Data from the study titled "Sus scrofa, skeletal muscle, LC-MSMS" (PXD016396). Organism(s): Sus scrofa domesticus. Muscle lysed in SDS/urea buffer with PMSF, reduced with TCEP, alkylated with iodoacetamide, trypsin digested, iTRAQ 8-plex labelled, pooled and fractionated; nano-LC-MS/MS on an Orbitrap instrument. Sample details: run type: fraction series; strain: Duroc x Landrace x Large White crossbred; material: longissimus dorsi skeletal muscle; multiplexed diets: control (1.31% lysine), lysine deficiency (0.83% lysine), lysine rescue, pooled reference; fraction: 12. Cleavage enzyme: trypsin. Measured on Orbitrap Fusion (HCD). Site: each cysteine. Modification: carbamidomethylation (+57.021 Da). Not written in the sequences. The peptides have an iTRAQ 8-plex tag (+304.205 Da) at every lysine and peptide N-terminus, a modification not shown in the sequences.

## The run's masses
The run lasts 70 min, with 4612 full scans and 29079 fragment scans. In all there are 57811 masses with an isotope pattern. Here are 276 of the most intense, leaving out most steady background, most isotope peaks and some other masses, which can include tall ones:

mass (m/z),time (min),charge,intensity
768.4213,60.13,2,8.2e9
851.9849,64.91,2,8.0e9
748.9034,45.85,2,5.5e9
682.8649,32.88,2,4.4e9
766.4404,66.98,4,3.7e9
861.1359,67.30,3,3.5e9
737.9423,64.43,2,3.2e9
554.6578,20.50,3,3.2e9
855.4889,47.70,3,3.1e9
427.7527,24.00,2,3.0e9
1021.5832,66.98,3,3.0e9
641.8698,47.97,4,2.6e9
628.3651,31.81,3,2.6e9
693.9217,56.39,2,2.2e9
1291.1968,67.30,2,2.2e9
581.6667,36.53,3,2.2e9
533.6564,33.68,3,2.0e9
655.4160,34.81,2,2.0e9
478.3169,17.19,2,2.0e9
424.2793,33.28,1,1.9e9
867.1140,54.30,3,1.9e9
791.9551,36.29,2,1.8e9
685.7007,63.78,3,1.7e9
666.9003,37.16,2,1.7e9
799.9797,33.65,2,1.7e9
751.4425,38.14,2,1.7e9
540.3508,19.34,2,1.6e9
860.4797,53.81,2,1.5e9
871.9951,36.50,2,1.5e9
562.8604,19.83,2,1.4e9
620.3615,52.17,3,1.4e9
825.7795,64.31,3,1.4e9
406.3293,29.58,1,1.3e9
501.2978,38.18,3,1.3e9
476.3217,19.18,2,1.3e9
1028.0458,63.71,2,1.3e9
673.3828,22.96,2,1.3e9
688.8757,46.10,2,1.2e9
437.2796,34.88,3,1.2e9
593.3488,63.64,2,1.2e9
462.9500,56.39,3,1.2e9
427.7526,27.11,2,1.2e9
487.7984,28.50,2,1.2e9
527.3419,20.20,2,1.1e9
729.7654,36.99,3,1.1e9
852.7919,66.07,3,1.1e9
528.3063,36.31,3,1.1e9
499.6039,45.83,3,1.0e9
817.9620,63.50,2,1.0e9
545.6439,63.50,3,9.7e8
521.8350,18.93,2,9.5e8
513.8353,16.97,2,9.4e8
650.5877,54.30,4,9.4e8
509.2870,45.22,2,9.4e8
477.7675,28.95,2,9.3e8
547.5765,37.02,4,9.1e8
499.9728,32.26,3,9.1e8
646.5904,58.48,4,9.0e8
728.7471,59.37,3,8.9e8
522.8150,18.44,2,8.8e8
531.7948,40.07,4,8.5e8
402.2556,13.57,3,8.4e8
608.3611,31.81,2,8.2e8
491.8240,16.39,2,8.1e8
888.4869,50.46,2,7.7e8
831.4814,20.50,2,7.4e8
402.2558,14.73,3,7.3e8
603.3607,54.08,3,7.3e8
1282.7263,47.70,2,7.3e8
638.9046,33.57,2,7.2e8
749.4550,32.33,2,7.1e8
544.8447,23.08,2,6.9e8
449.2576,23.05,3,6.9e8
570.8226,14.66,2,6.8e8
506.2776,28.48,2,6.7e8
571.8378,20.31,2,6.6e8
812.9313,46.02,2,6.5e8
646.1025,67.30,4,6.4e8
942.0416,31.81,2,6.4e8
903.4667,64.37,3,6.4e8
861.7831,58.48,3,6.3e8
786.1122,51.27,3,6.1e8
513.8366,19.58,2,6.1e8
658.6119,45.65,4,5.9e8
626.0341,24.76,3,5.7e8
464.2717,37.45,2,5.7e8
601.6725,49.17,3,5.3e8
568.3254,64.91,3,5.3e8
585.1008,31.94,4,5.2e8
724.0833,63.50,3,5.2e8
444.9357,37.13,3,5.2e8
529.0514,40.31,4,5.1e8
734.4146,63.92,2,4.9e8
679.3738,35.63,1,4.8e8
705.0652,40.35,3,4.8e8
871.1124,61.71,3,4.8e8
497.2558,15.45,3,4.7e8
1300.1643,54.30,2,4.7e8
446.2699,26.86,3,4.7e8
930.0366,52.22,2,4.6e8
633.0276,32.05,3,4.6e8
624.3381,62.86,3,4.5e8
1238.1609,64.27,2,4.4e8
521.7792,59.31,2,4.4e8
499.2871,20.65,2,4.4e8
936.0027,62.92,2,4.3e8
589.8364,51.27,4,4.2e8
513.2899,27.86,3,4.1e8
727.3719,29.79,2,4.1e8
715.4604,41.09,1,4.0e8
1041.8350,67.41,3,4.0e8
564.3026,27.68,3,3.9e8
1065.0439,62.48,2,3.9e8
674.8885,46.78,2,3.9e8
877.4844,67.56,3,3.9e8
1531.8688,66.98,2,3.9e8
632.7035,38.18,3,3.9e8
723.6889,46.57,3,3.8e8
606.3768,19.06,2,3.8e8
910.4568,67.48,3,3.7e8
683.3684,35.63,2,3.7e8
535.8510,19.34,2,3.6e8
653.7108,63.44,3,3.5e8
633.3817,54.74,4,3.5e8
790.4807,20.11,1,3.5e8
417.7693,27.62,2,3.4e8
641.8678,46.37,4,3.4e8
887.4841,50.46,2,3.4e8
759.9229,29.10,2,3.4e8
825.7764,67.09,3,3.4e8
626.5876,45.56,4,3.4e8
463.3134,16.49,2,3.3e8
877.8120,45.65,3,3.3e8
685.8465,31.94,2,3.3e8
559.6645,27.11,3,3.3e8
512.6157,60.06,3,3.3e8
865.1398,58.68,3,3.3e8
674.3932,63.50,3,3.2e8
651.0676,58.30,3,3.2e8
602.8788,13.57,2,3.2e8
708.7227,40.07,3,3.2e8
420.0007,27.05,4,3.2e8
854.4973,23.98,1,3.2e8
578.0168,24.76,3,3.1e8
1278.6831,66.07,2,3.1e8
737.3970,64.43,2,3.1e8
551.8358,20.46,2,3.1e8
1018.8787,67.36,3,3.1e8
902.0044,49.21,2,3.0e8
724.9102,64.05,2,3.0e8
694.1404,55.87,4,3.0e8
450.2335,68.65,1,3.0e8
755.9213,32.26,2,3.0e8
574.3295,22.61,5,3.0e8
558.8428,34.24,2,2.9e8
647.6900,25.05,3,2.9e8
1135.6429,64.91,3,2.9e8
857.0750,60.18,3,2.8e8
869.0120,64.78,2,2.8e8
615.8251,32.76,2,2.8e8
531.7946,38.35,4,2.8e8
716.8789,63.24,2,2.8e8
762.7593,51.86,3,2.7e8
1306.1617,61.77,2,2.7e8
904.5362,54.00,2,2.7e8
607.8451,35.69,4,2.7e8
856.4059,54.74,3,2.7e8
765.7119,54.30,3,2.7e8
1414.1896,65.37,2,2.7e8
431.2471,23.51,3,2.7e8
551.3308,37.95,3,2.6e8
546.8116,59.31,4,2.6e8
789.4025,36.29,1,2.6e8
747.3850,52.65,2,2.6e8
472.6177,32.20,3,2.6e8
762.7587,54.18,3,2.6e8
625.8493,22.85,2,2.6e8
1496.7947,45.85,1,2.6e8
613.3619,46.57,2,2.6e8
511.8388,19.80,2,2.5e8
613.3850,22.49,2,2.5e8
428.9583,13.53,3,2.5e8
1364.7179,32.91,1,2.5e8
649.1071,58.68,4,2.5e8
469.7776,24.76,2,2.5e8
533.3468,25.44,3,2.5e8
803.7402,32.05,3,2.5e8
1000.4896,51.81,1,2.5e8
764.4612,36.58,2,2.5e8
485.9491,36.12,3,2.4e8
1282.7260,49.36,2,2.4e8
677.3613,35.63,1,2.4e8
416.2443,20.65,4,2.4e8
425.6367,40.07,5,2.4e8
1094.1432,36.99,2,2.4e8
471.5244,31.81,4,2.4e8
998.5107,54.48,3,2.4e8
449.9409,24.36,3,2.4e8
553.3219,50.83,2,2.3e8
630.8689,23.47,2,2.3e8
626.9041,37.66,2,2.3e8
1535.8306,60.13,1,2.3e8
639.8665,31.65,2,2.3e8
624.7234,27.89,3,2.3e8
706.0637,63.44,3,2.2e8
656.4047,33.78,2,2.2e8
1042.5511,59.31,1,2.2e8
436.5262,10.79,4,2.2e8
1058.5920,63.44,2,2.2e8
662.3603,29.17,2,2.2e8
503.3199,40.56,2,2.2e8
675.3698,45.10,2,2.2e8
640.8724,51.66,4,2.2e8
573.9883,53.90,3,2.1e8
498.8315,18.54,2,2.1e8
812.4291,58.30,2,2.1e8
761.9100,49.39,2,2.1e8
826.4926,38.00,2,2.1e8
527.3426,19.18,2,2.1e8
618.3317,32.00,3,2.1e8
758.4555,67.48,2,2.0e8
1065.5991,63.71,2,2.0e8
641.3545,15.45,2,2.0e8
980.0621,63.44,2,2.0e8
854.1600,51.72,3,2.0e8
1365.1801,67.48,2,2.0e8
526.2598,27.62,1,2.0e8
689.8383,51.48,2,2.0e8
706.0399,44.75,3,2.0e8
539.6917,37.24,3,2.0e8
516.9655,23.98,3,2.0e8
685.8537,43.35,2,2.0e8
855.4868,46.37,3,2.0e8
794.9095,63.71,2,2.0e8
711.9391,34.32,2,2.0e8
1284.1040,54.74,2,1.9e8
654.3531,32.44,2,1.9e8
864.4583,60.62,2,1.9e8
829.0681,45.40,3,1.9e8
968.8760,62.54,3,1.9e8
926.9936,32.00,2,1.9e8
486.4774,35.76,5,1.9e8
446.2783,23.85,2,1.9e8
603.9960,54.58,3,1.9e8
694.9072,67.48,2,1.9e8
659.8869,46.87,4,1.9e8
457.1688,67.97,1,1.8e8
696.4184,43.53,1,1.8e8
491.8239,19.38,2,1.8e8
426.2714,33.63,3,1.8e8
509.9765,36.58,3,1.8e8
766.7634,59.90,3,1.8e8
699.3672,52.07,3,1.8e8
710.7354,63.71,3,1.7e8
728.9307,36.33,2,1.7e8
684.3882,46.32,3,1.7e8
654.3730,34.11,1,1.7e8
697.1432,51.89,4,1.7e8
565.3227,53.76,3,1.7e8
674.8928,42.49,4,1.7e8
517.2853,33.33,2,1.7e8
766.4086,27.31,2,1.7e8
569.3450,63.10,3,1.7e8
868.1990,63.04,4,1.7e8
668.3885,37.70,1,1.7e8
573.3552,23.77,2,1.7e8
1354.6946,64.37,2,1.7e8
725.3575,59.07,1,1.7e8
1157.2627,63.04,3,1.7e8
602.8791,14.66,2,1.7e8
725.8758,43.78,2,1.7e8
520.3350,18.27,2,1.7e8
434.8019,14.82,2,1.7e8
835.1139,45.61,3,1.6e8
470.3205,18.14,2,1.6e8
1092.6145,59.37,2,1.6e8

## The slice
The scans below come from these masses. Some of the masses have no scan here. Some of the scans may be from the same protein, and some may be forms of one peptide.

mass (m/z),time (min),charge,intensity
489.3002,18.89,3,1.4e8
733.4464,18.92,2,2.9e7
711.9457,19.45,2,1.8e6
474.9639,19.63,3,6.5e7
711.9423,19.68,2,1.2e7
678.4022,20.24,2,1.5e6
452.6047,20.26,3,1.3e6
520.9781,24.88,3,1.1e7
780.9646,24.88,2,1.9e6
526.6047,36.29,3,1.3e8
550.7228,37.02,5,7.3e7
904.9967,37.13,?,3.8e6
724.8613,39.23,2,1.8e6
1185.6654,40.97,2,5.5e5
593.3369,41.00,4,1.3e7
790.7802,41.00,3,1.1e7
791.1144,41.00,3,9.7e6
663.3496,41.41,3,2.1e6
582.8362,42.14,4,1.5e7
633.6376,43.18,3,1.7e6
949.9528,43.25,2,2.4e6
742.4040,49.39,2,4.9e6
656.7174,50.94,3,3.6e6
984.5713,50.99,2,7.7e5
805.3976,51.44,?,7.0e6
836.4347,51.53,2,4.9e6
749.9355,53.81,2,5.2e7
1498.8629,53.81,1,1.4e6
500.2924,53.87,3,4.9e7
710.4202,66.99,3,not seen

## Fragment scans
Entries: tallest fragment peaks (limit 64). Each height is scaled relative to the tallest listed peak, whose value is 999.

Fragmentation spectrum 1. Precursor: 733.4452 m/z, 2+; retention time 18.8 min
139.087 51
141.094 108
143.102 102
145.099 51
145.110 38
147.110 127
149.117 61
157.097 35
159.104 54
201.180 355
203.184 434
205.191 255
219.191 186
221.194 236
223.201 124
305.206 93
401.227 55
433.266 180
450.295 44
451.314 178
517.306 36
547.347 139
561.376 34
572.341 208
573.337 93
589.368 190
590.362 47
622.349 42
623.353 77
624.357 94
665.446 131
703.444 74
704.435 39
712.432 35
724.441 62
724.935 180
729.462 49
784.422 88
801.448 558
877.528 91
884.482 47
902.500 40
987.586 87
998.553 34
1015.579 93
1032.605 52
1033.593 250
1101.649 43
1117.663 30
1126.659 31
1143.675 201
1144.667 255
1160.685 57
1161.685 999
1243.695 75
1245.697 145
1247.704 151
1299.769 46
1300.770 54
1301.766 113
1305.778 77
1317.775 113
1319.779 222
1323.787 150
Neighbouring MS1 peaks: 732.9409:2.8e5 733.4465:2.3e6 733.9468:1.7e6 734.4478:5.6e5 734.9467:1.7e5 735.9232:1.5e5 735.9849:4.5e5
Fragment matches: 451.314 y1+ +K, 665.446 y3+ +TL, 877.528 y5+ +PD, 433.266 b1+ +Q, 589.368 b2+ +R, 801.448 b4+ +PD, 401.227 b4++, 902.500 b5+ +T, 1015.579 b6+ +L, 572.341 b2-NH3+, 784.422 b4-NH3+, 884.482 b5-H2O+, 998.553 b6-NH3+, 561.376 a2+, 987.586 a6+, 724.441 p-H2O++, 724.935 p-NH3++
Best candidate: QRPDTLK - good
Source protein: Nebulin isoform 3 (A0A481BBQ7)

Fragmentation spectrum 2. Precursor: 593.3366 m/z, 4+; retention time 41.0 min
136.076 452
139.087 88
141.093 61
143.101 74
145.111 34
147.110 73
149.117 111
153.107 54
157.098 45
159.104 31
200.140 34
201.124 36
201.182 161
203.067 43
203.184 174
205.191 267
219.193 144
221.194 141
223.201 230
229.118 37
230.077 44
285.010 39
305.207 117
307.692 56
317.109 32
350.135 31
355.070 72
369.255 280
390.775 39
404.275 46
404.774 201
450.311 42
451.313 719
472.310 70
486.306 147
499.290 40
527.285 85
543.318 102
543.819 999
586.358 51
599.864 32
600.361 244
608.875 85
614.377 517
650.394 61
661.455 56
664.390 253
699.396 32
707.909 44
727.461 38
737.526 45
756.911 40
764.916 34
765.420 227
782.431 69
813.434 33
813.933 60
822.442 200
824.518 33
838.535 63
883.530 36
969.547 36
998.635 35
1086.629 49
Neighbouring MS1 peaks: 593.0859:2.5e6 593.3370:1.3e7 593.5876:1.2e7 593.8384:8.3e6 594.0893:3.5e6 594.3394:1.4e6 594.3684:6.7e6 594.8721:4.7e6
Fragment matches: 451.313 y1+ +K, 614.377 y2+ +Y, 307.692 y2++, 727.461 y3+ +L, 369.255 b1++ +K, 404.774 b2++ +A, 486.306 b3++ +Y, 1086.629 b4+ +D, 543.819 b4++, 600.361 b5++ +L, 664.390 b6++ +Q, 707.909 b7++ +S, 765.420 b8++ +D, 822.442 b9++ +N, 699.396 b7-NH3++, 756.911 b8-NH3++, 813.434 b9-H2O++, 813.933 b9-NH3++, 203.067 int SD, 229.118 int DL, 230.077 int DN, 317.109 int SDN, 350.135 int AYD, 136.076 immonium Y
Best candidate: KAYDLQSDNLYK - firm
Source protein: Nebulin isoform 3 (A0A481BBQ7)

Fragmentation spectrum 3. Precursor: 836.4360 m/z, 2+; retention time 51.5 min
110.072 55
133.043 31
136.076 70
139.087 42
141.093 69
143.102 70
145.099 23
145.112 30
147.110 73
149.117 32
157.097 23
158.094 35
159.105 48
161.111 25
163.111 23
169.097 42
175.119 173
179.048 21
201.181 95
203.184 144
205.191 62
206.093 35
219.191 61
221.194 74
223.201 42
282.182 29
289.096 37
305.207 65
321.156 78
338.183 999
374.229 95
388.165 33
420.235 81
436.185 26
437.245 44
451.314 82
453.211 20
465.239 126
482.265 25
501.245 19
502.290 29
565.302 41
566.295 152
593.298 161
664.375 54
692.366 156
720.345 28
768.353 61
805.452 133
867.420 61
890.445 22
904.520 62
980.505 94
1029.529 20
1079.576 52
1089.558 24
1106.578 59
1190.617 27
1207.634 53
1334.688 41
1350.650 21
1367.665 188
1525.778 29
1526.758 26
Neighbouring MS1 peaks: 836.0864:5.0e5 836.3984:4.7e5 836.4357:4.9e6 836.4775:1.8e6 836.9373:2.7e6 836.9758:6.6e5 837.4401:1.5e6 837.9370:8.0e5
Fragment matches: 175.119 y1+ +R, 338.183 y2+ +Y, 453.211 y3+ +D, 566.295 y4+ +I, 768.353 y6+ +SD, 867.420 y7+ +V, 980.505 y8+ +L, 1079.576 y9+ +V, 1207.634 y10+ +Q, 465.239 b1+ +C, 593.298 b2+ +Q, 692.366 b3+ +V, 805.452 b4+ +L, 904.520 b5+ +V, 1106.578 b7+ +SD, 1334.688 b9+ +ID, 158.094 y1-NH3+, 321.156 y2-NH3+, 436.185 y3-NH3+, 1190.617 y10-NH3+, 1089.558 b7-NH3+, 437.245 a1+, 565.302 a2+, 664.375 a3+, 133.043 immonium C(cam), 136.076 immonium Y
Best candidate: CQVLVSDIDYR - firm
Source protein: Nebulin isoform 3 (A0A481BBQ7)

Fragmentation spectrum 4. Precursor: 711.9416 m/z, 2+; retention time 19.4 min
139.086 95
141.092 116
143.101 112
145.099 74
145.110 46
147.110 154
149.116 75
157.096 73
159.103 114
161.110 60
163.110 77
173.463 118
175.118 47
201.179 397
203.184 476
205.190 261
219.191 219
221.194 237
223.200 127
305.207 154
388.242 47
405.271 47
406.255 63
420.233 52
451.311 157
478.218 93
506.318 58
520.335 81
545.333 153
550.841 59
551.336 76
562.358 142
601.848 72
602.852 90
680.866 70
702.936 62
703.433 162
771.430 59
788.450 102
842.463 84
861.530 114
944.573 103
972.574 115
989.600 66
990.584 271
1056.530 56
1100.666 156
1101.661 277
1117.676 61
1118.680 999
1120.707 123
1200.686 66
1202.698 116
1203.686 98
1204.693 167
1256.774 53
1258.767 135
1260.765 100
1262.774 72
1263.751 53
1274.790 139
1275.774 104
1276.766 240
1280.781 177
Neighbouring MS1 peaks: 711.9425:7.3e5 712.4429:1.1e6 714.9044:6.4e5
Fragment matches: 451.311 y1+ +K, 861.530 y5+, 406.255 b1+ +T, 562.358 b2+ +R, 788.450 b4+ +PE, 972.574 b6+ +AL, 545.333 b2-NH3+, 771.430 b4-NH3+, 842.463 b5-NH3+, 944.573 a6+, 702.936 p-H2O++, 703.433 p-NH3++
Best candidate: TRPEALK - good
Source protein: Nebulin isoform 3 (A0A481BBQ7)

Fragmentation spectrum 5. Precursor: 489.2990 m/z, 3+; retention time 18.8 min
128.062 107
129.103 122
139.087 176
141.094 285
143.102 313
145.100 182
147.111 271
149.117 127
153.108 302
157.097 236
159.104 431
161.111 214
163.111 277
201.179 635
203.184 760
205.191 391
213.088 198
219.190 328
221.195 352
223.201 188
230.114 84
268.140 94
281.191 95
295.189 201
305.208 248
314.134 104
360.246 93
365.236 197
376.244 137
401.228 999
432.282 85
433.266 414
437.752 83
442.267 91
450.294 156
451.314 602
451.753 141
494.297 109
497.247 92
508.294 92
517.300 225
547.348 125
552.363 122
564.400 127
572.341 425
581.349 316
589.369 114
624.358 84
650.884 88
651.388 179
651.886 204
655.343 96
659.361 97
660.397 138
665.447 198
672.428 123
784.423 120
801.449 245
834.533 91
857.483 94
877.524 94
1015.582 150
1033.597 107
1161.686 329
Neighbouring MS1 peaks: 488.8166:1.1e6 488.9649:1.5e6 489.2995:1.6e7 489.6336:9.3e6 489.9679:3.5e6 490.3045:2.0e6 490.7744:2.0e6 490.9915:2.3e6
The same neutral mass as scan 1, in a different charge state and at about the same time. Recurring here: that scan's b1+, b2+, b4+, b4++, b6+, y1+, y3+ and y5+.
Fragment matches: 451.314 y1+ +K, 564.400 y2+ +L, 665.447 y3+ +T, 877.524 y5+ +PD, 433.266 b1+ +Q, 589.369 b2+ +R, 295.189 b2++, 801.449 b4+ +PD, 401.228 b4++, 451.753 b5++ +T, 1015.582 b6+ +L, 508.294 b6++, 572.341 b2-NH3+, 784.423 b4-NH3+, 314.134 int PDT
Best candidate: QRPDTLK - good
Source protein: Nebulin isoform 3 (A0A481BBQ7)

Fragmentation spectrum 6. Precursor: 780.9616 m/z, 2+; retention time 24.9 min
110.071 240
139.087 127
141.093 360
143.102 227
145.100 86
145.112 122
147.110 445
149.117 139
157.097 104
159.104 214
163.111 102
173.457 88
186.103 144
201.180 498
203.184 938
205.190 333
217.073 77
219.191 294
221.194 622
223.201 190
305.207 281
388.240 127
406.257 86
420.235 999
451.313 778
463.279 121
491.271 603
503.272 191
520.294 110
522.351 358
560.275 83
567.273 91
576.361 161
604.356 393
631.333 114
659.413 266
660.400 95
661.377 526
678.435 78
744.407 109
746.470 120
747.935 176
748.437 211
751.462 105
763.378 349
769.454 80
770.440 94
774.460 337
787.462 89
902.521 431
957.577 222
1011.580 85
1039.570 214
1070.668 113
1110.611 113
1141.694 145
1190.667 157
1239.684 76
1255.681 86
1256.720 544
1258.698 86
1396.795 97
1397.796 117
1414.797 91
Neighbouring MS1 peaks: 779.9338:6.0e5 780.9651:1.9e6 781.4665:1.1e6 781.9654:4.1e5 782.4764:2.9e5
Fragment matches: 451.313 y1+ +K, 522.351 y2+ +A, 659.413 y3+ +H, 787.462 y4+ +Q, 957.577 y6+ +GI, 1070.668 y7+ +I, 1141.694 y8+ +A, 420.235 b1+ +D, 491.271 b2+ +A, 604.356 b3+ +I, 661.377 b4+ +G, 774.460 b5+ +I, 902.521 b6+ +Q, 1039.570 b7+ +H, 520.294 b7++, 1110.611 b8+ +A, 769.454 y4-H2O+, 770.440 y4-NH3+, 463.279 a2+, 576.361 a3+, 746.470 a5+, 1011.580 a7+, 110.071 immonium H, 305.207 cleaved tag
Best candidate: DAIGIQHAK - firm
Source protein: Nebulin isoform 3 (A0A481BBQ7)

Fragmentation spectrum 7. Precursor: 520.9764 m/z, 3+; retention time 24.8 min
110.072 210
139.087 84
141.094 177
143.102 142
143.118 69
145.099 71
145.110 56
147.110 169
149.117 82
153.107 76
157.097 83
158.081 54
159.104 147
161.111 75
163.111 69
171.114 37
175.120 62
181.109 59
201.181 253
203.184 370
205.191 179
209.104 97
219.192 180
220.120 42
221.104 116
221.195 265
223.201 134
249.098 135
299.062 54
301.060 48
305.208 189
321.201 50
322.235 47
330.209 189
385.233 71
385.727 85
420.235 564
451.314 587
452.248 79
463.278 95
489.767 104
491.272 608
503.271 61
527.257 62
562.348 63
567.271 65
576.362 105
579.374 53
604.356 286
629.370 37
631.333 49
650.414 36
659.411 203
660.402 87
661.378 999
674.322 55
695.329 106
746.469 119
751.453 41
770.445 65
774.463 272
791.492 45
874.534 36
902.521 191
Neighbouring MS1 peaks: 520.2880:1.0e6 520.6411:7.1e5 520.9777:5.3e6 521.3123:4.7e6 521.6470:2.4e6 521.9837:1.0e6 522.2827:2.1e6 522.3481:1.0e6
Same neutral mass as scan 6, in a different charge state and at about the same time. Recurring here: scan 6's b1+, b2+, b3+, b4+, b5+, b6+, y1+ and y3+.
Fragment matches: 451.314 y1+ +K, 659.411 y3+ +HA, 330.209 y3++, 420.235 b1+ +D, 491.272 b2+ +A, 604.356 b3+ +I, 661.378 b4+ +G, 774.463 b5+ +I, 902.521 b6+ +Q, 770.445 y4-NH3+, 385.727 y4-NH3++, 463.278 a2+, 576.362 a3+, 746.469 a5+, 143.118 int IG-CO, 171.114 int IG, 181.109 int HA-CO, 209.104 int HA, 110.072 immonium H
Best candidate: DAIGIQHAK - firm
Source protein: Nebulin isoform 3 (A0A481BBQ7)

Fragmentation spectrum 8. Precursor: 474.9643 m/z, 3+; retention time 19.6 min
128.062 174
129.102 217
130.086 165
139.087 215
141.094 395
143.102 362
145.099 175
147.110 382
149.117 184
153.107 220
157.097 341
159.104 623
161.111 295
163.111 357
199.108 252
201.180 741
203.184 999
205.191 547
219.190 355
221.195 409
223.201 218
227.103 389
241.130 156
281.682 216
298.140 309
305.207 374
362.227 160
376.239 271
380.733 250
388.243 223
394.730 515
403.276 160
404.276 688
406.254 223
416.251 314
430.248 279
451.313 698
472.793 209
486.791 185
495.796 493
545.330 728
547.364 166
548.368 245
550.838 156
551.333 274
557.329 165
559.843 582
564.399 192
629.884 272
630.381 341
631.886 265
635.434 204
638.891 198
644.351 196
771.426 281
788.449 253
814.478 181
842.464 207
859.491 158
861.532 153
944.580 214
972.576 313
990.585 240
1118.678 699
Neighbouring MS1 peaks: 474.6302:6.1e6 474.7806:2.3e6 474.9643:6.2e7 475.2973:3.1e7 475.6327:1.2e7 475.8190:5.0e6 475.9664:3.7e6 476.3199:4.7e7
Same neutral mass as scan 4, in a different charge state and at about the same time. The peaks in common include scan 4's b1+, b4+, b6+, y1+ and y5+.
Fragment matches: 451.313 y1+ +K, 564.399 y2+ +L, 635.434 y3+ +A, 861.532 y5+ +PE, 406.254 b1+ +T, 281.682 b2++ +R, 788.449 b4+ +PE, 394.730 b4++, 859.491 b5+ +A, 430.248 b5++, 972.576 b6+ +L, 486.791 b6++, 547.364 y2-NH3+, 545.330 b2-NH3+, 771.426 b4-NH3+, 842.464 b5-NH3+, 944.580 a6+, 298.140 int PEA
Best candidate: TRPEALK - good
Source protein: Nebulin isoform 3 (A0A481BBQ7)

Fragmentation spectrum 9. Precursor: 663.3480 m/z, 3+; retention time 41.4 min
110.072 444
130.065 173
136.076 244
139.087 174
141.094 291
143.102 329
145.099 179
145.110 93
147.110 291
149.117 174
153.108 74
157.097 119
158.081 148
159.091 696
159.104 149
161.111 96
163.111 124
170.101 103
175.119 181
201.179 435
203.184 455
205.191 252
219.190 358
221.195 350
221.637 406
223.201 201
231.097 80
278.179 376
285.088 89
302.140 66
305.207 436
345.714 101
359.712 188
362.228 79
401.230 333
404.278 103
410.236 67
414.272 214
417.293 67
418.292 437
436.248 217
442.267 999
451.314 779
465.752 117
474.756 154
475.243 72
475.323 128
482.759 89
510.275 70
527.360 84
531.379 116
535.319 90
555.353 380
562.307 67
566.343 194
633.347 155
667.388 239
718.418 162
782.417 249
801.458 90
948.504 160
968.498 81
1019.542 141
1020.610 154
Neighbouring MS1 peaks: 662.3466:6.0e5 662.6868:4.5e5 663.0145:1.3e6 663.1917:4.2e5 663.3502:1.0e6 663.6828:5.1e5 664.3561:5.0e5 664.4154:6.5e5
Fragment matches: 451.314 y1+ +K, 566.343 y2+ +D, 667.388 y3+ +T, 782.417 y4+ +D, 968.498 y5+ +W, 442.267 b1+ +H, 221.637 b1++, 555.353 b2+ +L, 278.179 b2++, 718.418 b3+ +Y, 359.712 b3++, 410.236 b4++ +T, 948.504 b5+ +E, 474.756 b5++, 1019.542 b6+ +A, 510.275 b6++, 801.458 b4-H2O+, 401.230 b4-H2O++, 465.752 b5-H2O++, 414.272 a1+, 527.360 a2+, 231.097 int TE, 110.072 immonium H, 136.076 immonium Y, 159.091 immonium W
Best candidate: HLYTEAWDTDK via the M+1 peak - firm
Source protein: Nebulin isoform 3 (A0A481BBQ7)

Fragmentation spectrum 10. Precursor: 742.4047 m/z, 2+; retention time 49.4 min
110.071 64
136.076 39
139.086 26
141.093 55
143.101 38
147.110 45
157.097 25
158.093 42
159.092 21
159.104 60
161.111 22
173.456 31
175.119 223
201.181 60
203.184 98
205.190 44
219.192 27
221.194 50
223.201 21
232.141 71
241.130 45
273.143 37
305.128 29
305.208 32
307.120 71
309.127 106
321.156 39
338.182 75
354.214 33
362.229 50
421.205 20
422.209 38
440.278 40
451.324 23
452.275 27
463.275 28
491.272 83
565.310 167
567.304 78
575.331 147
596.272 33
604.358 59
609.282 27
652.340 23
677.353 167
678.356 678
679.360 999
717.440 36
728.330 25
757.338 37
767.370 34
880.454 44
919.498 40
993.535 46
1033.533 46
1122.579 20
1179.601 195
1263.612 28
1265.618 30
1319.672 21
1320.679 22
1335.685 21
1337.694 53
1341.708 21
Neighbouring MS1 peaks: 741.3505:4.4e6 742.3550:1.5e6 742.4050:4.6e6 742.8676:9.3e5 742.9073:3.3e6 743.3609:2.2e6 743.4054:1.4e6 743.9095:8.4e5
Fragment matches: 175.119 y1+ +R, 338.182 y2+ +Y, 565.310 y4+ +NI, 767.370 y6+ +SD, 880.454 y7+ +L, 993.535 y8+ +I, 1122.579 y9+ +E, 362.229 b1+ +G, 491.272 b2+ +E, 604.358 b3+ +I, 717.440 b4+ +L, 919.498 b6+ +SD, 1033.533 b7+ +N, 158.093 y1-NH3+, 321.156 y2-NH3+, 463.275 a2+, 136.076 immonium Y
Best candidate: GEILSDNIYR - firm
Source protein: Nebulin isoform 3 (A0A481BBQ7)

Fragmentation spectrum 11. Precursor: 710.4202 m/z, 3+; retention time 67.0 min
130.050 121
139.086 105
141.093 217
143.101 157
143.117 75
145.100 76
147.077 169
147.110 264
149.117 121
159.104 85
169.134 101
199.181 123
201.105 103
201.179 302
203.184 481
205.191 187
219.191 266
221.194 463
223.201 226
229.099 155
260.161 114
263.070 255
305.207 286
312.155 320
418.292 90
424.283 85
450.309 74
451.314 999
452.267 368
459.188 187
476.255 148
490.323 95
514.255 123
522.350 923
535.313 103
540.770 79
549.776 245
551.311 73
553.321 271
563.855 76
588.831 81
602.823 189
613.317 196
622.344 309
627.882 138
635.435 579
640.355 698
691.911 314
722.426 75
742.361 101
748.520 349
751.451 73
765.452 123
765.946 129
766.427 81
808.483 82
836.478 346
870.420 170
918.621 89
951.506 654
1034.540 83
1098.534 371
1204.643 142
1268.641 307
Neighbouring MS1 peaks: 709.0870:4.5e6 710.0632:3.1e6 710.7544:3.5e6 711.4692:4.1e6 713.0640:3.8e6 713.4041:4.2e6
Fragment matches: 451.314 y1+ +K, 522.350 y2+ +A, 635.435 y3+ +L, 748.520 y4+ +L, 918.621 y6+ +GI, 553.321 b2+ +FT, 640.355 b3+ +S, 836.478 b5+ +PV, 951.506 b6+ +D, 1098.534 b7+ +M[Oxidation], 1268.641 b9+ +LG, 535.313 b2-H2O+, 622.344 b3-H2O+, 1034.540 b7-CH4SO+, 1204.643 b9-CH4SO+, 424.283 a1+, 808.483 a5+, 263.070 int DM[Oxidation], 312.155 int PVD, 459.188 int PVDM[Oxidation]
Best candidate: FTSPVDM[Oxidation]LGILLAK - firm
Source protein: Nebulin isoform 3 (A0A481BBQ7)

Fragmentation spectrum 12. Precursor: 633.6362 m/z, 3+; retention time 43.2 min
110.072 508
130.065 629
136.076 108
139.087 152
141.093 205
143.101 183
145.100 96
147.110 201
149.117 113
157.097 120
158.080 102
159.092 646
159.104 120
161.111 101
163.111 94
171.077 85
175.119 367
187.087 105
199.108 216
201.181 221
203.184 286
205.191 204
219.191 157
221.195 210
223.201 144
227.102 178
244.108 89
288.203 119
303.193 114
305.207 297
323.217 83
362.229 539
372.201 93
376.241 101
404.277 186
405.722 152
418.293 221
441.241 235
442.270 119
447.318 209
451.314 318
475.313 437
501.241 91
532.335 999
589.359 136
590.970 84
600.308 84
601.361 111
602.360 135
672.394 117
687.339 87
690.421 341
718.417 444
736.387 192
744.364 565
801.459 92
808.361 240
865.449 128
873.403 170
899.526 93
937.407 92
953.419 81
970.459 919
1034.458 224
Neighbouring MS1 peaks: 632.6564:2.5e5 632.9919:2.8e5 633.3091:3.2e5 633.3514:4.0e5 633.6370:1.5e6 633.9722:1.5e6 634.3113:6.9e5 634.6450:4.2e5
Fragment matches: 175.119 y1+ +R, 808.361 y7+, 937.407 y8+ +E, 1034.458 y9+ +P, 362.229 b1+ +G, 475.313 b2+ +I, 532.335 b3+ +G, 718.417 b4+ +W, 865.449 b5+ +M[Oxidation], 372.201 y3-CH4SO+, 501.241 y4-CH4SO+, 600.308 y5-CH4SO+, 687.339 y6-CH4SO+, 744.364 y7-CH4SO+, 873.403 y8-CH4SO+, 970.459 y9-CH4SO+, 801.459 b5-CH4SO+, 447.318 a2+, 690.421 a4+, 159.092 immonium W
Best candidate: GIGWM[Oxidation]PEGSVEM[Oxidation]NR - firm
Source protein: Nebulin isoform 3 (A0A481BBQ7)

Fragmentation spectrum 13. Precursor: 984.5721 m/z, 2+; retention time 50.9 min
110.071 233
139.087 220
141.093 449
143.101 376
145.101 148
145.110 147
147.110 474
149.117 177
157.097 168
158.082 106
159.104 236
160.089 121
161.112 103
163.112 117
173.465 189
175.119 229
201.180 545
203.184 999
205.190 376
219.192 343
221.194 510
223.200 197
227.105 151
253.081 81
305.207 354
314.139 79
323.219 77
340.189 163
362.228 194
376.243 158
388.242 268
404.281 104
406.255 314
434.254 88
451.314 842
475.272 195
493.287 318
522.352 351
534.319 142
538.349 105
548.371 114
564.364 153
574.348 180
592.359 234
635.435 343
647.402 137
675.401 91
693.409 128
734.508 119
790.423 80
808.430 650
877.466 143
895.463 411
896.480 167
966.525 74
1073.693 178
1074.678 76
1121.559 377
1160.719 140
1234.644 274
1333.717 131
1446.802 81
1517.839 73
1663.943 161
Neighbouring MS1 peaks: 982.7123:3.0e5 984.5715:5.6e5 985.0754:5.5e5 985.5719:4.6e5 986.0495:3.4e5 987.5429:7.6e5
Fragment matches: 451.314 y1+ +K, 522.352 y2+ +A, 635.435 y3+ +L, 734.508 y4+ +V, 1073.693 y7+ +PEL, 1160.719 y8+ +S, 406.255 b1+ +T, 493.287 b2+ +S, 592.359 b3+ +V, 693.409 b4+ +T, 808.430 b5+ +D, 895.463 b6+ +S, 1121.559 b8+ +PE, 1234.644 b9+ +L, 1333.717 b10+ +V, 1446.802 b11+ +L, 1517.839 b12+ +A, 574.348 b3-H2O+, 675.401 b4-H2O+, 790.423 b5-H2O+, 877.466 b6-H2O+, 564.364 a3+, 340.189 int PEL
Best candidate: TSVTDSPELVLAK - firm
Source protein: Nebulin isoform 3 (A0A481BBQ7)

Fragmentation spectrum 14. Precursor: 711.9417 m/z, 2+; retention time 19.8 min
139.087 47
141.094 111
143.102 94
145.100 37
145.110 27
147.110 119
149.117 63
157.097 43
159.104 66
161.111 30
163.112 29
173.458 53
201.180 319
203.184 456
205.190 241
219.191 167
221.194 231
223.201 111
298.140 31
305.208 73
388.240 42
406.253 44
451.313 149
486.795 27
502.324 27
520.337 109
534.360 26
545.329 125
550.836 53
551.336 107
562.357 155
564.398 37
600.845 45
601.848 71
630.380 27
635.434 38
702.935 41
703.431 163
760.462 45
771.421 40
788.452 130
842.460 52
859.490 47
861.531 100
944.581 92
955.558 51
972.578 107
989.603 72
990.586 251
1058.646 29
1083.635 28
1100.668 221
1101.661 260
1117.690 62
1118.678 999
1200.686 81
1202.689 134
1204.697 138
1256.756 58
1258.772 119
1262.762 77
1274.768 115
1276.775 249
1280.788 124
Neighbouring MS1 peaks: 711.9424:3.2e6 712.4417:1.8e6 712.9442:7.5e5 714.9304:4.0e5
Same precursor as scan 4 and at about the same time. The peaks in common include that scan's b1+, b2+, b4+, b6+, y1+ and y5+.
Fragment matches: 451.313 y1+ +K, 564.398 y2+ +L, 635.434 y3+ +A, 861.531 y5+ +PE, 406.253 b1+ +T, 562.357 b2+ +R, 788.452 b4+ +PE, 859.490 b5+ +A, 972.578 b6+ +L, 486.795 b6++, 545.329 b2-NH3+, 771.421 b4-NH3+, 842.460 b5-NH3+, 534.360 a2+, 760.462 a4+, 944.581 a6+, 702.935 p-H2O++, 703.431 p-NH3++, 305.208 cleaved tag
Best candidate: TRPEALK - good
Source protein: Nebulin isoform 3 (A0A481BBQ7)

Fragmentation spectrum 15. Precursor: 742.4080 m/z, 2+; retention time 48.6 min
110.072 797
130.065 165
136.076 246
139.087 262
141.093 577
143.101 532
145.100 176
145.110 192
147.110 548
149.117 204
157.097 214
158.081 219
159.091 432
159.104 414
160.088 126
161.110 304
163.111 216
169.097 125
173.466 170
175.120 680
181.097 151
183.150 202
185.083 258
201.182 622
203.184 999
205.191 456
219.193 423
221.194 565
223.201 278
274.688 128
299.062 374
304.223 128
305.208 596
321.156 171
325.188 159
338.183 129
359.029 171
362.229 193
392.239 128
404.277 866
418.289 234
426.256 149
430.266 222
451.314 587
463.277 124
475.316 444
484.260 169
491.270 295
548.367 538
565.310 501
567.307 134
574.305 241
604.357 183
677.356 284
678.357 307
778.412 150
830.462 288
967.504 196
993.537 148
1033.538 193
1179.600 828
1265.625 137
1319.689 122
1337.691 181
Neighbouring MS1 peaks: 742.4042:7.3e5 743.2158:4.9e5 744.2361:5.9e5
Same precursor as scan 10. Recurring here: scan 10's b1+, b2+, b3+, b7+, y1+, y2+, y4+ and y8+.
Fragment matches: 175.120 y1+ +R, 338.183 y2+ +Y, 565.310 y4+ +NI, 993.537 y8+, 362.229 b1+ +G, 491.270 b2+ +E, 604.357 b3+ +I, 1033.538 b7+, 321.156 y2-NH3+, 463.277 a2+, 136.076 immonium Y
Best candidate: GEILSDNIYR - good
Source protein: Nebulin isoform 3 (A0A481BBQ7)

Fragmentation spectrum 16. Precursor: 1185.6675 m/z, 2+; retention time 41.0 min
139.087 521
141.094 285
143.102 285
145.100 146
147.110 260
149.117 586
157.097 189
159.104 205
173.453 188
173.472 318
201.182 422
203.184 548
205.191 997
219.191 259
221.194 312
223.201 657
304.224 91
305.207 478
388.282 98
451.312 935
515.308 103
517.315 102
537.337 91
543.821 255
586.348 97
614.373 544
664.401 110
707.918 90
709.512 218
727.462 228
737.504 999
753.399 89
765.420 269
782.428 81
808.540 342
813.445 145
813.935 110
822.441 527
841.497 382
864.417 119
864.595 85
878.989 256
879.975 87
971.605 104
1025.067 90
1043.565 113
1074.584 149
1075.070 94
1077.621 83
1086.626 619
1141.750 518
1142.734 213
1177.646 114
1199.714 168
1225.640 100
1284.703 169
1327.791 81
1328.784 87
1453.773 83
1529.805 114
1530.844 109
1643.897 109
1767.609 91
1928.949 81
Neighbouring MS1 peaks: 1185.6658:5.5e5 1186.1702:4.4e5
The same neutral mass as scan 2, at another charge and at about the same time. Shared peaks include that scan's b4+, b6++, b7++, b8++, b9++, y1+, y2+ and y3+.
Fragment matches: 451.312 y1+ +K, 614.373 y2+ +Y, 727.462 y3+ +L, 841.497 y4+ +N, 1043.565 y6+ +SD, 1284.703 y8+ +LQ, 737.504 b1+ +K, 808.540 b2+ +A, 971.605 b3+ +Y, 1086.626 b4+ +D, 1199.714 b5+ +L, 1327.791 b6+ +Q, 664.401 b6++, 707.918 b7++ +S, 1529.805 b8+ +D, 765.420 b8++, 1643.897 b9+ +N, 822.441 b9++, 878.989 b10++ +L, 813.445 b9-H2O++, 813.935 b9-NH3++, 709.512 a1+, 1328.784 b6+ isotope
Best candidate: KAYDLQSDNLYK - firm
Source protein: Nebulin isoform 3 (A0A481BBQ7)

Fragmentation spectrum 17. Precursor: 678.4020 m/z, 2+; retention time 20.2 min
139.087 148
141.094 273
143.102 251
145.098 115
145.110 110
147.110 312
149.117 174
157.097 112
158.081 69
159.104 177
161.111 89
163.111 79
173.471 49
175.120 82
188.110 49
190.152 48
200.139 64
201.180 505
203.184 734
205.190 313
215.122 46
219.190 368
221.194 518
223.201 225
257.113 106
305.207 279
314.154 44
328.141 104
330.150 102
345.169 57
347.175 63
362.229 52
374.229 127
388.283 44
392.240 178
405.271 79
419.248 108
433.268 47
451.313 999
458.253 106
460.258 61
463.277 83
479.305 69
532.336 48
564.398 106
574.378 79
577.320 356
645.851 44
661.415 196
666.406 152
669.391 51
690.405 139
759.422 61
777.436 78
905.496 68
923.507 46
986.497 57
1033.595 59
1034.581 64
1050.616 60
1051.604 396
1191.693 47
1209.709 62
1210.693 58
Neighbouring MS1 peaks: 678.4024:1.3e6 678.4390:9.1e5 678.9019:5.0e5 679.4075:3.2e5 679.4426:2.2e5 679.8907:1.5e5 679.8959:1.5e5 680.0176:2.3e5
Fragment matches: 451.313 y1+ +K, 666.406 y3+ +SQ, 392.240 b1+ +S, 463.277 b2+ +A, 577.320 b3+ +N, 690.405 b4+ +I, 777.436 b5+ +S, 905.496 b6+ +Q, 759.422 b5-H2O+, 669.391 p-H2O++
Best candidate: SANISQK - firm
Source protein: Nebulin isoform 3 (A0A481BBQ7)

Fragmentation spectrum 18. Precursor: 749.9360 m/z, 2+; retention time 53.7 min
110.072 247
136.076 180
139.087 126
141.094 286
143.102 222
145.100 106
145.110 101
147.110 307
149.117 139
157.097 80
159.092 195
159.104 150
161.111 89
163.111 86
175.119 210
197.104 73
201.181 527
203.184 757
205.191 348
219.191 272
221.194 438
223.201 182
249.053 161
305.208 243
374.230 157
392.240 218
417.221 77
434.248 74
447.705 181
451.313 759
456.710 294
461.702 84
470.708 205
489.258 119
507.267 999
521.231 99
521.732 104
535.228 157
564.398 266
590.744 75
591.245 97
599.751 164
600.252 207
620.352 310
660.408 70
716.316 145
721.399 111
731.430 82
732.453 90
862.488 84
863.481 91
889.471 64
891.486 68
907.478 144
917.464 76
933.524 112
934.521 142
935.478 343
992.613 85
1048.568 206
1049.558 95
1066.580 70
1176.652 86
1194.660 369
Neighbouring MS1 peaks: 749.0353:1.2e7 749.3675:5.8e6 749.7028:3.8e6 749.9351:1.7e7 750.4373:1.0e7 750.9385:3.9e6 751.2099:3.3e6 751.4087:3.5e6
Fragment matches: 451.313 y1+ +K, 564.398 y2+ +L, 992.613 y5+ +LEW, 392.240 b1+ +S, 507.267 b2+ +D, 620.352 b3+ +L, 935.478 b5+ +EW, 1048.568 b6+ +L, 862.488 y4-NH3+, 489.258 b2-H2O+, 917.464 b5-H2O+, 907.478 a5+, 159.092 immonium W
Best candidate: SDLEWLK - good
Source protein: Nebulin isoform 3 (A0A481BBQ7)

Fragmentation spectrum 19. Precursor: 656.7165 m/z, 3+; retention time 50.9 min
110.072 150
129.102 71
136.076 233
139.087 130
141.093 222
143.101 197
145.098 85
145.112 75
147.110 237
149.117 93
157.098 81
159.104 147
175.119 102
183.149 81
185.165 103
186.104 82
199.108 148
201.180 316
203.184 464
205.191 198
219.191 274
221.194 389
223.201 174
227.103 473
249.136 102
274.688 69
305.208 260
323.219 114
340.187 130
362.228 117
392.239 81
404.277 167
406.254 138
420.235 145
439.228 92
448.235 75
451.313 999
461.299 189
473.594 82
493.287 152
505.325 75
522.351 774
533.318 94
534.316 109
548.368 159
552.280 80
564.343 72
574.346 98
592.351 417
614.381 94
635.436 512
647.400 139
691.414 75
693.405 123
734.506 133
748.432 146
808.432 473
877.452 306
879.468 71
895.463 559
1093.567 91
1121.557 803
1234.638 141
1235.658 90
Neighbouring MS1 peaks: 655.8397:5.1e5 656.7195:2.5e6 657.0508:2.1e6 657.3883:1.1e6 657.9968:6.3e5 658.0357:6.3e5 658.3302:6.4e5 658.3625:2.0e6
The same neutral mass as scan 13, at another charge and at about the same time. Shared peaks include that scan's b5+, b6+, b8+, b9+, y1+, y2+, y3+ and y4+.
Fragment matches: 451.313 y1+ +K, 522.351 y2+ +A, 635.436 y3+ +L, 734.506 y4+ +V, 406.254 b1+ +T, 493.287 b2+ +S, 592.351 b3+ +V, 693.405 b4+ +T, 808.432 b5+ +D, 895.463 b6+ +S, 1121.557 b8+ +PE, 1234.638 b9+ +L, 505.325 y2-NH3+, 574.346 b3-H2O+, 877.452 b6-H2O+, 1093.567 a8+, 199.108 int PE-CO, 227.103 int PE, 340.187 int PEL
Best candidate: TSVTDSPELVLAK - firm
Source protein: Nebulin isoform 3 (A0A481BBQ7)

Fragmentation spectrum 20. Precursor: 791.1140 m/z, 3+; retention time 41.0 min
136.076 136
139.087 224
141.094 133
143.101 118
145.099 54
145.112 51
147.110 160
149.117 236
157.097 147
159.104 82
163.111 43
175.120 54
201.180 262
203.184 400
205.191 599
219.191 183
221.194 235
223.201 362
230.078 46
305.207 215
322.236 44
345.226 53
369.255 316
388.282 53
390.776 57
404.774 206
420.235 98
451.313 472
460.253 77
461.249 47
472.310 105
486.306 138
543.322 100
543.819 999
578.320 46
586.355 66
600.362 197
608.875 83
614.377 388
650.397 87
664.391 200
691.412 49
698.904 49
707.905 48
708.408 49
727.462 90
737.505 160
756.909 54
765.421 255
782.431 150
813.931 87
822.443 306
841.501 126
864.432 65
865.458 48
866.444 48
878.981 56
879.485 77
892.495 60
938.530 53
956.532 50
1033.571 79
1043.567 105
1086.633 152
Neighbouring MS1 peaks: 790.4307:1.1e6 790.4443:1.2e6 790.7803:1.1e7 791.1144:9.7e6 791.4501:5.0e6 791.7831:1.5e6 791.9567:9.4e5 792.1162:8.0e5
Fragment matches: 451.313 y1+ +K, 614.377 y2+ +Y, 727.462 y3+ +L, 841.501 y4+ +N, 956.532 y5+ +D, 1043.567 y6+ +S, 737.505 b1+ +K, 369.255 b1++, 404.774 b2++ +A, 486.306 b3++ +Y, 1086.633 b4+ +D, 543.819 b4++, 600.362 b5++ +L, 664.391 b6++ +Q, 707.905 b7++ +S, 765.421 b8++ +D, 822.443 b9++ +N, 878.981 b10++ +L, 938.530 y5-H2O+, 698.904 b7-H2O++, 756.909 b8-NH3++, 813.931 b9-NH3++, 230.078 int DN, 136.076 immonium Y, 708.408 b7++ isotope, 879.485 b10++ isotope
Best candidate: KAYDLQSDNLYK via the M+1 peak - firm
Source protein: Nebulin isoform 3 (A0A481BBQ7)

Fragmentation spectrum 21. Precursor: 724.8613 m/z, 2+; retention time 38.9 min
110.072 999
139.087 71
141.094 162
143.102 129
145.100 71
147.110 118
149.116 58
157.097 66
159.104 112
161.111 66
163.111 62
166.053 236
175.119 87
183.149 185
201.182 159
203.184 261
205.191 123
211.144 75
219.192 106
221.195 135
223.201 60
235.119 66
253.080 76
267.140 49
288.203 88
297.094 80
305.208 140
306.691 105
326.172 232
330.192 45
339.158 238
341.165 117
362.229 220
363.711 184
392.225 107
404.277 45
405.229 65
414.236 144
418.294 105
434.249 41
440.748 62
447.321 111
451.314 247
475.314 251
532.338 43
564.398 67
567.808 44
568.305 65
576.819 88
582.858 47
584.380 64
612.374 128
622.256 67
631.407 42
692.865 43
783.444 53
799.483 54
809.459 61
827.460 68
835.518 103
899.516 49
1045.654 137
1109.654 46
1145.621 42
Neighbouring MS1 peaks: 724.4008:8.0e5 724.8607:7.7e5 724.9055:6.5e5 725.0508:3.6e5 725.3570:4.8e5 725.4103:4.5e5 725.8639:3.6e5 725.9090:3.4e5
Fragment matches: 166.053 y1+ +M[Oxidation], 297.094 y2+ +M, 622.256 y5+ +PLD, 362.229 b1+ +G, 475.314 b2+ +I, 612.374 b3+ +H, 827.460 b5+ +NT, 414.236 b5++, 576.819 b8++ +PLD, 809.459 b5-H2O+, 405.229 b5-H2O++, 567.808 b8-H2O++, 568.305 b8-NH3++, 447.321 a2+, 584.380 a3+, 692.865 p-CH4SO++, 326.172 int PLD, 110.072 immonium H
Best candidate: GIHNTPLDMM[Oxidation] - good / GIHNTPLDM[Oxidation]M - speculative
Source protein: Nebulin isoform 3 (A0A481BBQ7)

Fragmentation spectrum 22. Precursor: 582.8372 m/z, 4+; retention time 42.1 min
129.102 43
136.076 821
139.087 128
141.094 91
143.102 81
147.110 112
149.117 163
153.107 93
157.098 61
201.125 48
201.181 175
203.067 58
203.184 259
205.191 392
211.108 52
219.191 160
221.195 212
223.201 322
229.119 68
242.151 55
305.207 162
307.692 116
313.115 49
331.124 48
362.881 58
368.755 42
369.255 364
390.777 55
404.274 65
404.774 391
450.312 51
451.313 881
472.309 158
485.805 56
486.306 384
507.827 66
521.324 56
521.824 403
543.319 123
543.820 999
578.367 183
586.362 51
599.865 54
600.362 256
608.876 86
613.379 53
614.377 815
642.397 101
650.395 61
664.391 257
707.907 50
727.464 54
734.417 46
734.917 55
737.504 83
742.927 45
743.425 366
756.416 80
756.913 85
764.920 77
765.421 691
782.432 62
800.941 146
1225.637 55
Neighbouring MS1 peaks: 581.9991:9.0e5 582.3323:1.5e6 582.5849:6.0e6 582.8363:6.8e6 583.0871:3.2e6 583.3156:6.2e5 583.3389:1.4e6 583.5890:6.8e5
Fragment matches: 451.313 y1+ +K, 614.377 y2+ +Y, 307.692 y2++, 727.464 y3+ +I, 737.504 b1+ +K, 369.255 b1++, 404.774 b2++ +A, 486.306 b3++ +Y, 543.820 b4++ +D, 600.362 b5++ +L, 664.391 b6++ +Q, 707.907 b7++ +S, 765.421 b8++ +D, 800.941 b9++ +A, 756.416 b8-H2O++, 756.913 b8-NH3++, 203.067 int SD, 331.124 int QSD, 136.076 immonium Y
Best candidate: KAYDLQSDAIYK via the M+1 peak - tentative / KAYDLQSDALYK via the M+1 peak - tentative
Source protein: Nebulin isoform 3 (A0A481BBQ7)

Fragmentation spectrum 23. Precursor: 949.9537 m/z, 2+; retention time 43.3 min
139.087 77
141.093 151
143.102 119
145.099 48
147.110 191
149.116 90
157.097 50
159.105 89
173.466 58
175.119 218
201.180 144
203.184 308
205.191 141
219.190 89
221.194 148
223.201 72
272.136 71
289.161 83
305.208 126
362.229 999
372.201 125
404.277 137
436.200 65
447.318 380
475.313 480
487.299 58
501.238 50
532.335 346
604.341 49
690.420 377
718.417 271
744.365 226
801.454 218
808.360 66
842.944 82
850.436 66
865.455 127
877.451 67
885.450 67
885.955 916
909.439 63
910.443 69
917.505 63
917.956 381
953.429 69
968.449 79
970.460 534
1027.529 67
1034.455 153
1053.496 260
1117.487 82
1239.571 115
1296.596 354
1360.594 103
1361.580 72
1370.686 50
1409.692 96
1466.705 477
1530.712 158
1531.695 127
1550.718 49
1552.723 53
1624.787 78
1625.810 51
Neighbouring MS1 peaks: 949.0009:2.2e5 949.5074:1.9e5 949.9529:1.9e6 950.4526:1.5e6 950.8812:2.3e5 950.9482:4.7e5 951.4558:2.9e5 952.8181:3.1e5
Same neutral mass as scan 12, in a different charge state and at about the same time. Recurring here: scan 12's b1+, b2+, b3+, b4+, b5+, y1+, y7+ and y9+.
Fragment matches: 175.119 y1+ +R, 289.161 y2+ +N, 436.200 y3+ +M[Oxidation], 808.360 y7+, 1034.455 y9+ +PE, 362.229 b1+ +G, 475.313 b2+ +I, 532.335 b3+ +G, 718.417 b4+ +W, 865.455 b5+ +M[Oxidation], 272.136 y2-NH3+, 372.201 y3-CH4SO+, 501.238 y4-CH4SO+, 744.365 y7-CH4SO+, 970.460 y9-CH4SO+, 1117.487 y10-CH4SO+, 1360.594 y12-CH4SO+, 801.454 b5-CH4SO+, 447.318 a2+, 690.420 a4+, 917.956 p-CH4SO++
Best candidate: GIGWM[Oxidation]PEGSVEM[Oxidation]NR - firm
Source protein: Nebulin isoform 3 (A0A481BBQ7)

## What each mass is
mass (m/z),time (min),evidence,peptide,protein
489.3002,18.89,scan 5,QRPDTLK,Nebulin isoform 3 (A0A481BBQ7)
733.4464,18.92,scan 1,QRPDTLK,Nebulin isoform 3 (A0A481BBQ7)
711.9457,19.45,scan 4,TRPEALK,Nebulin isoform 3 (A0A481BBQ7)
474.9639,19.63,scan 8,TRPEALK,Nebulin isoform 3 (A0A481BBQ7)
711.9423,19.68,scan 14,TRPEALK,Nebulin isoform 3 (A0A481BBQ7)
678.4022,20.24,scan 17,SANISQK,Nebulin isoform 3 (A0A481BBQ7)
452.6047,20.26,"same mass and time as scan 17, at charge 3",SANISQK,Nebulin isoform 3 (A0A481BBQ7)
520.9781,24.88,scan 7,DAIGIQHAK,Nebulin isoform 3 (A0A481BBQ7)
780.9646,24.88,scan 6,DAIGIQHAK,Nebulin isoform 3 (A0A481BBQ7)
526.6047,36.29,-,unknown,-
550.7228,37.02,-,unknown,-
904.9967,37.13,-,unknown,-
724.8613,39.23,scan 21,GIHNTPLDMM[Oxidation] (site uncertain),Nebulin isoform 3 (A0A481BBQ7)
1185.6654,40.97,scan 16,KAYDLQSDNLYK,Nebulin isoform 3 (A0A481BBQ7)
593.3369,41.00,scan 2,KAYDLQSDNLYK,Nebulin isoform 3 (A0A481BBQ7)
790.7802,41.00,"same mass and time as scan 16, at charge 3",KAYDLQSDNLYK,Nebulin isoform 3 (A0A481BBQ7)
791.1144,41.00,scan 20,KAYDLQSDNLYK via the M+1 peak,Nebulin isoform 3 (A0A481BBQ7)
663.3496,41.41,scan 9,HLYTEAWDTDK via the M+1 peak,Nebulin isoform 3 (A0A481BBQ7)
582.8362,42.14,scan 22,KAYDLQSDAIYK via the M+1 peak (I or L uncertain),Nebulin isoform 3 (A0A481BBQ7)
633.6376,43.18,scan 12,GIGWM[Oxidation]PEGSVEM[Oxidation]NR,Nebulin isoform 3 (A0A481BBQ7)
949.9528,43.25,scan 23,GIGWM[Oxidation]PEGSVEM[Oxidation]NR,Nebulin isoform 3 (A0A481BBQ7)
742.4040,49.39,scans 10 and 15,GEILSDNIYR,Nebulin isoform 3 (A0A481BBQ7)
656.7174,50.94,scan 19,TSVTDSPELVLAK,Nebulin isoform 3 (A0A481BBQ7)
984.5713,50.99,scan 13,TSVTDSPELVLAK,Nebulin isoform 3 (A0A481BBQ7)
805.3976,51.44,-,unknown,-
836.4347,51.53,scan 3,CQVLVSDIDYR,Nebulin isoform 3 (A0A481BBQ7)
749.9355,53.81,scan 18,SDLEWLK,Nebulin isoform 3 (A0A481BBQ7)
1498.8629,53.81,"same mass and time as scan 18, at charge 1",SDLEWLK,Nebulin isoform 3 (A0A481BBQ7)
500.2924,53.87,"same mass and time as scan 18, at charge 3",SDLEWLK,Nebulin isoform 3 (A0A481BBQ7)
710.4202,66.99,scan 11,FTSPVDM[Oxidation]LGILLAK,Nebulin isoform 3 (A0A481BBQ7)

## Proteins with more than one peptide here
- Scans 1, 2, 3, 4, 5, 6, 7, 8, 9, 10, 11, 12, 13, 14, 15, 16, 17, 18, 19, 20, 21, 22 and 23: 14 peptides of Nebulin isoform 3 (A0A481BBQ7). These scans cover residues 2859-2870, 2896-2912, 2914-2926, 3102-3113, 3178-3188, 3207-3213, 3300-3313, 3364-3377, 3392-3398, 3541-3550, 3558-3568, 3600-3606 and 3718-3726 of its 6704 residues.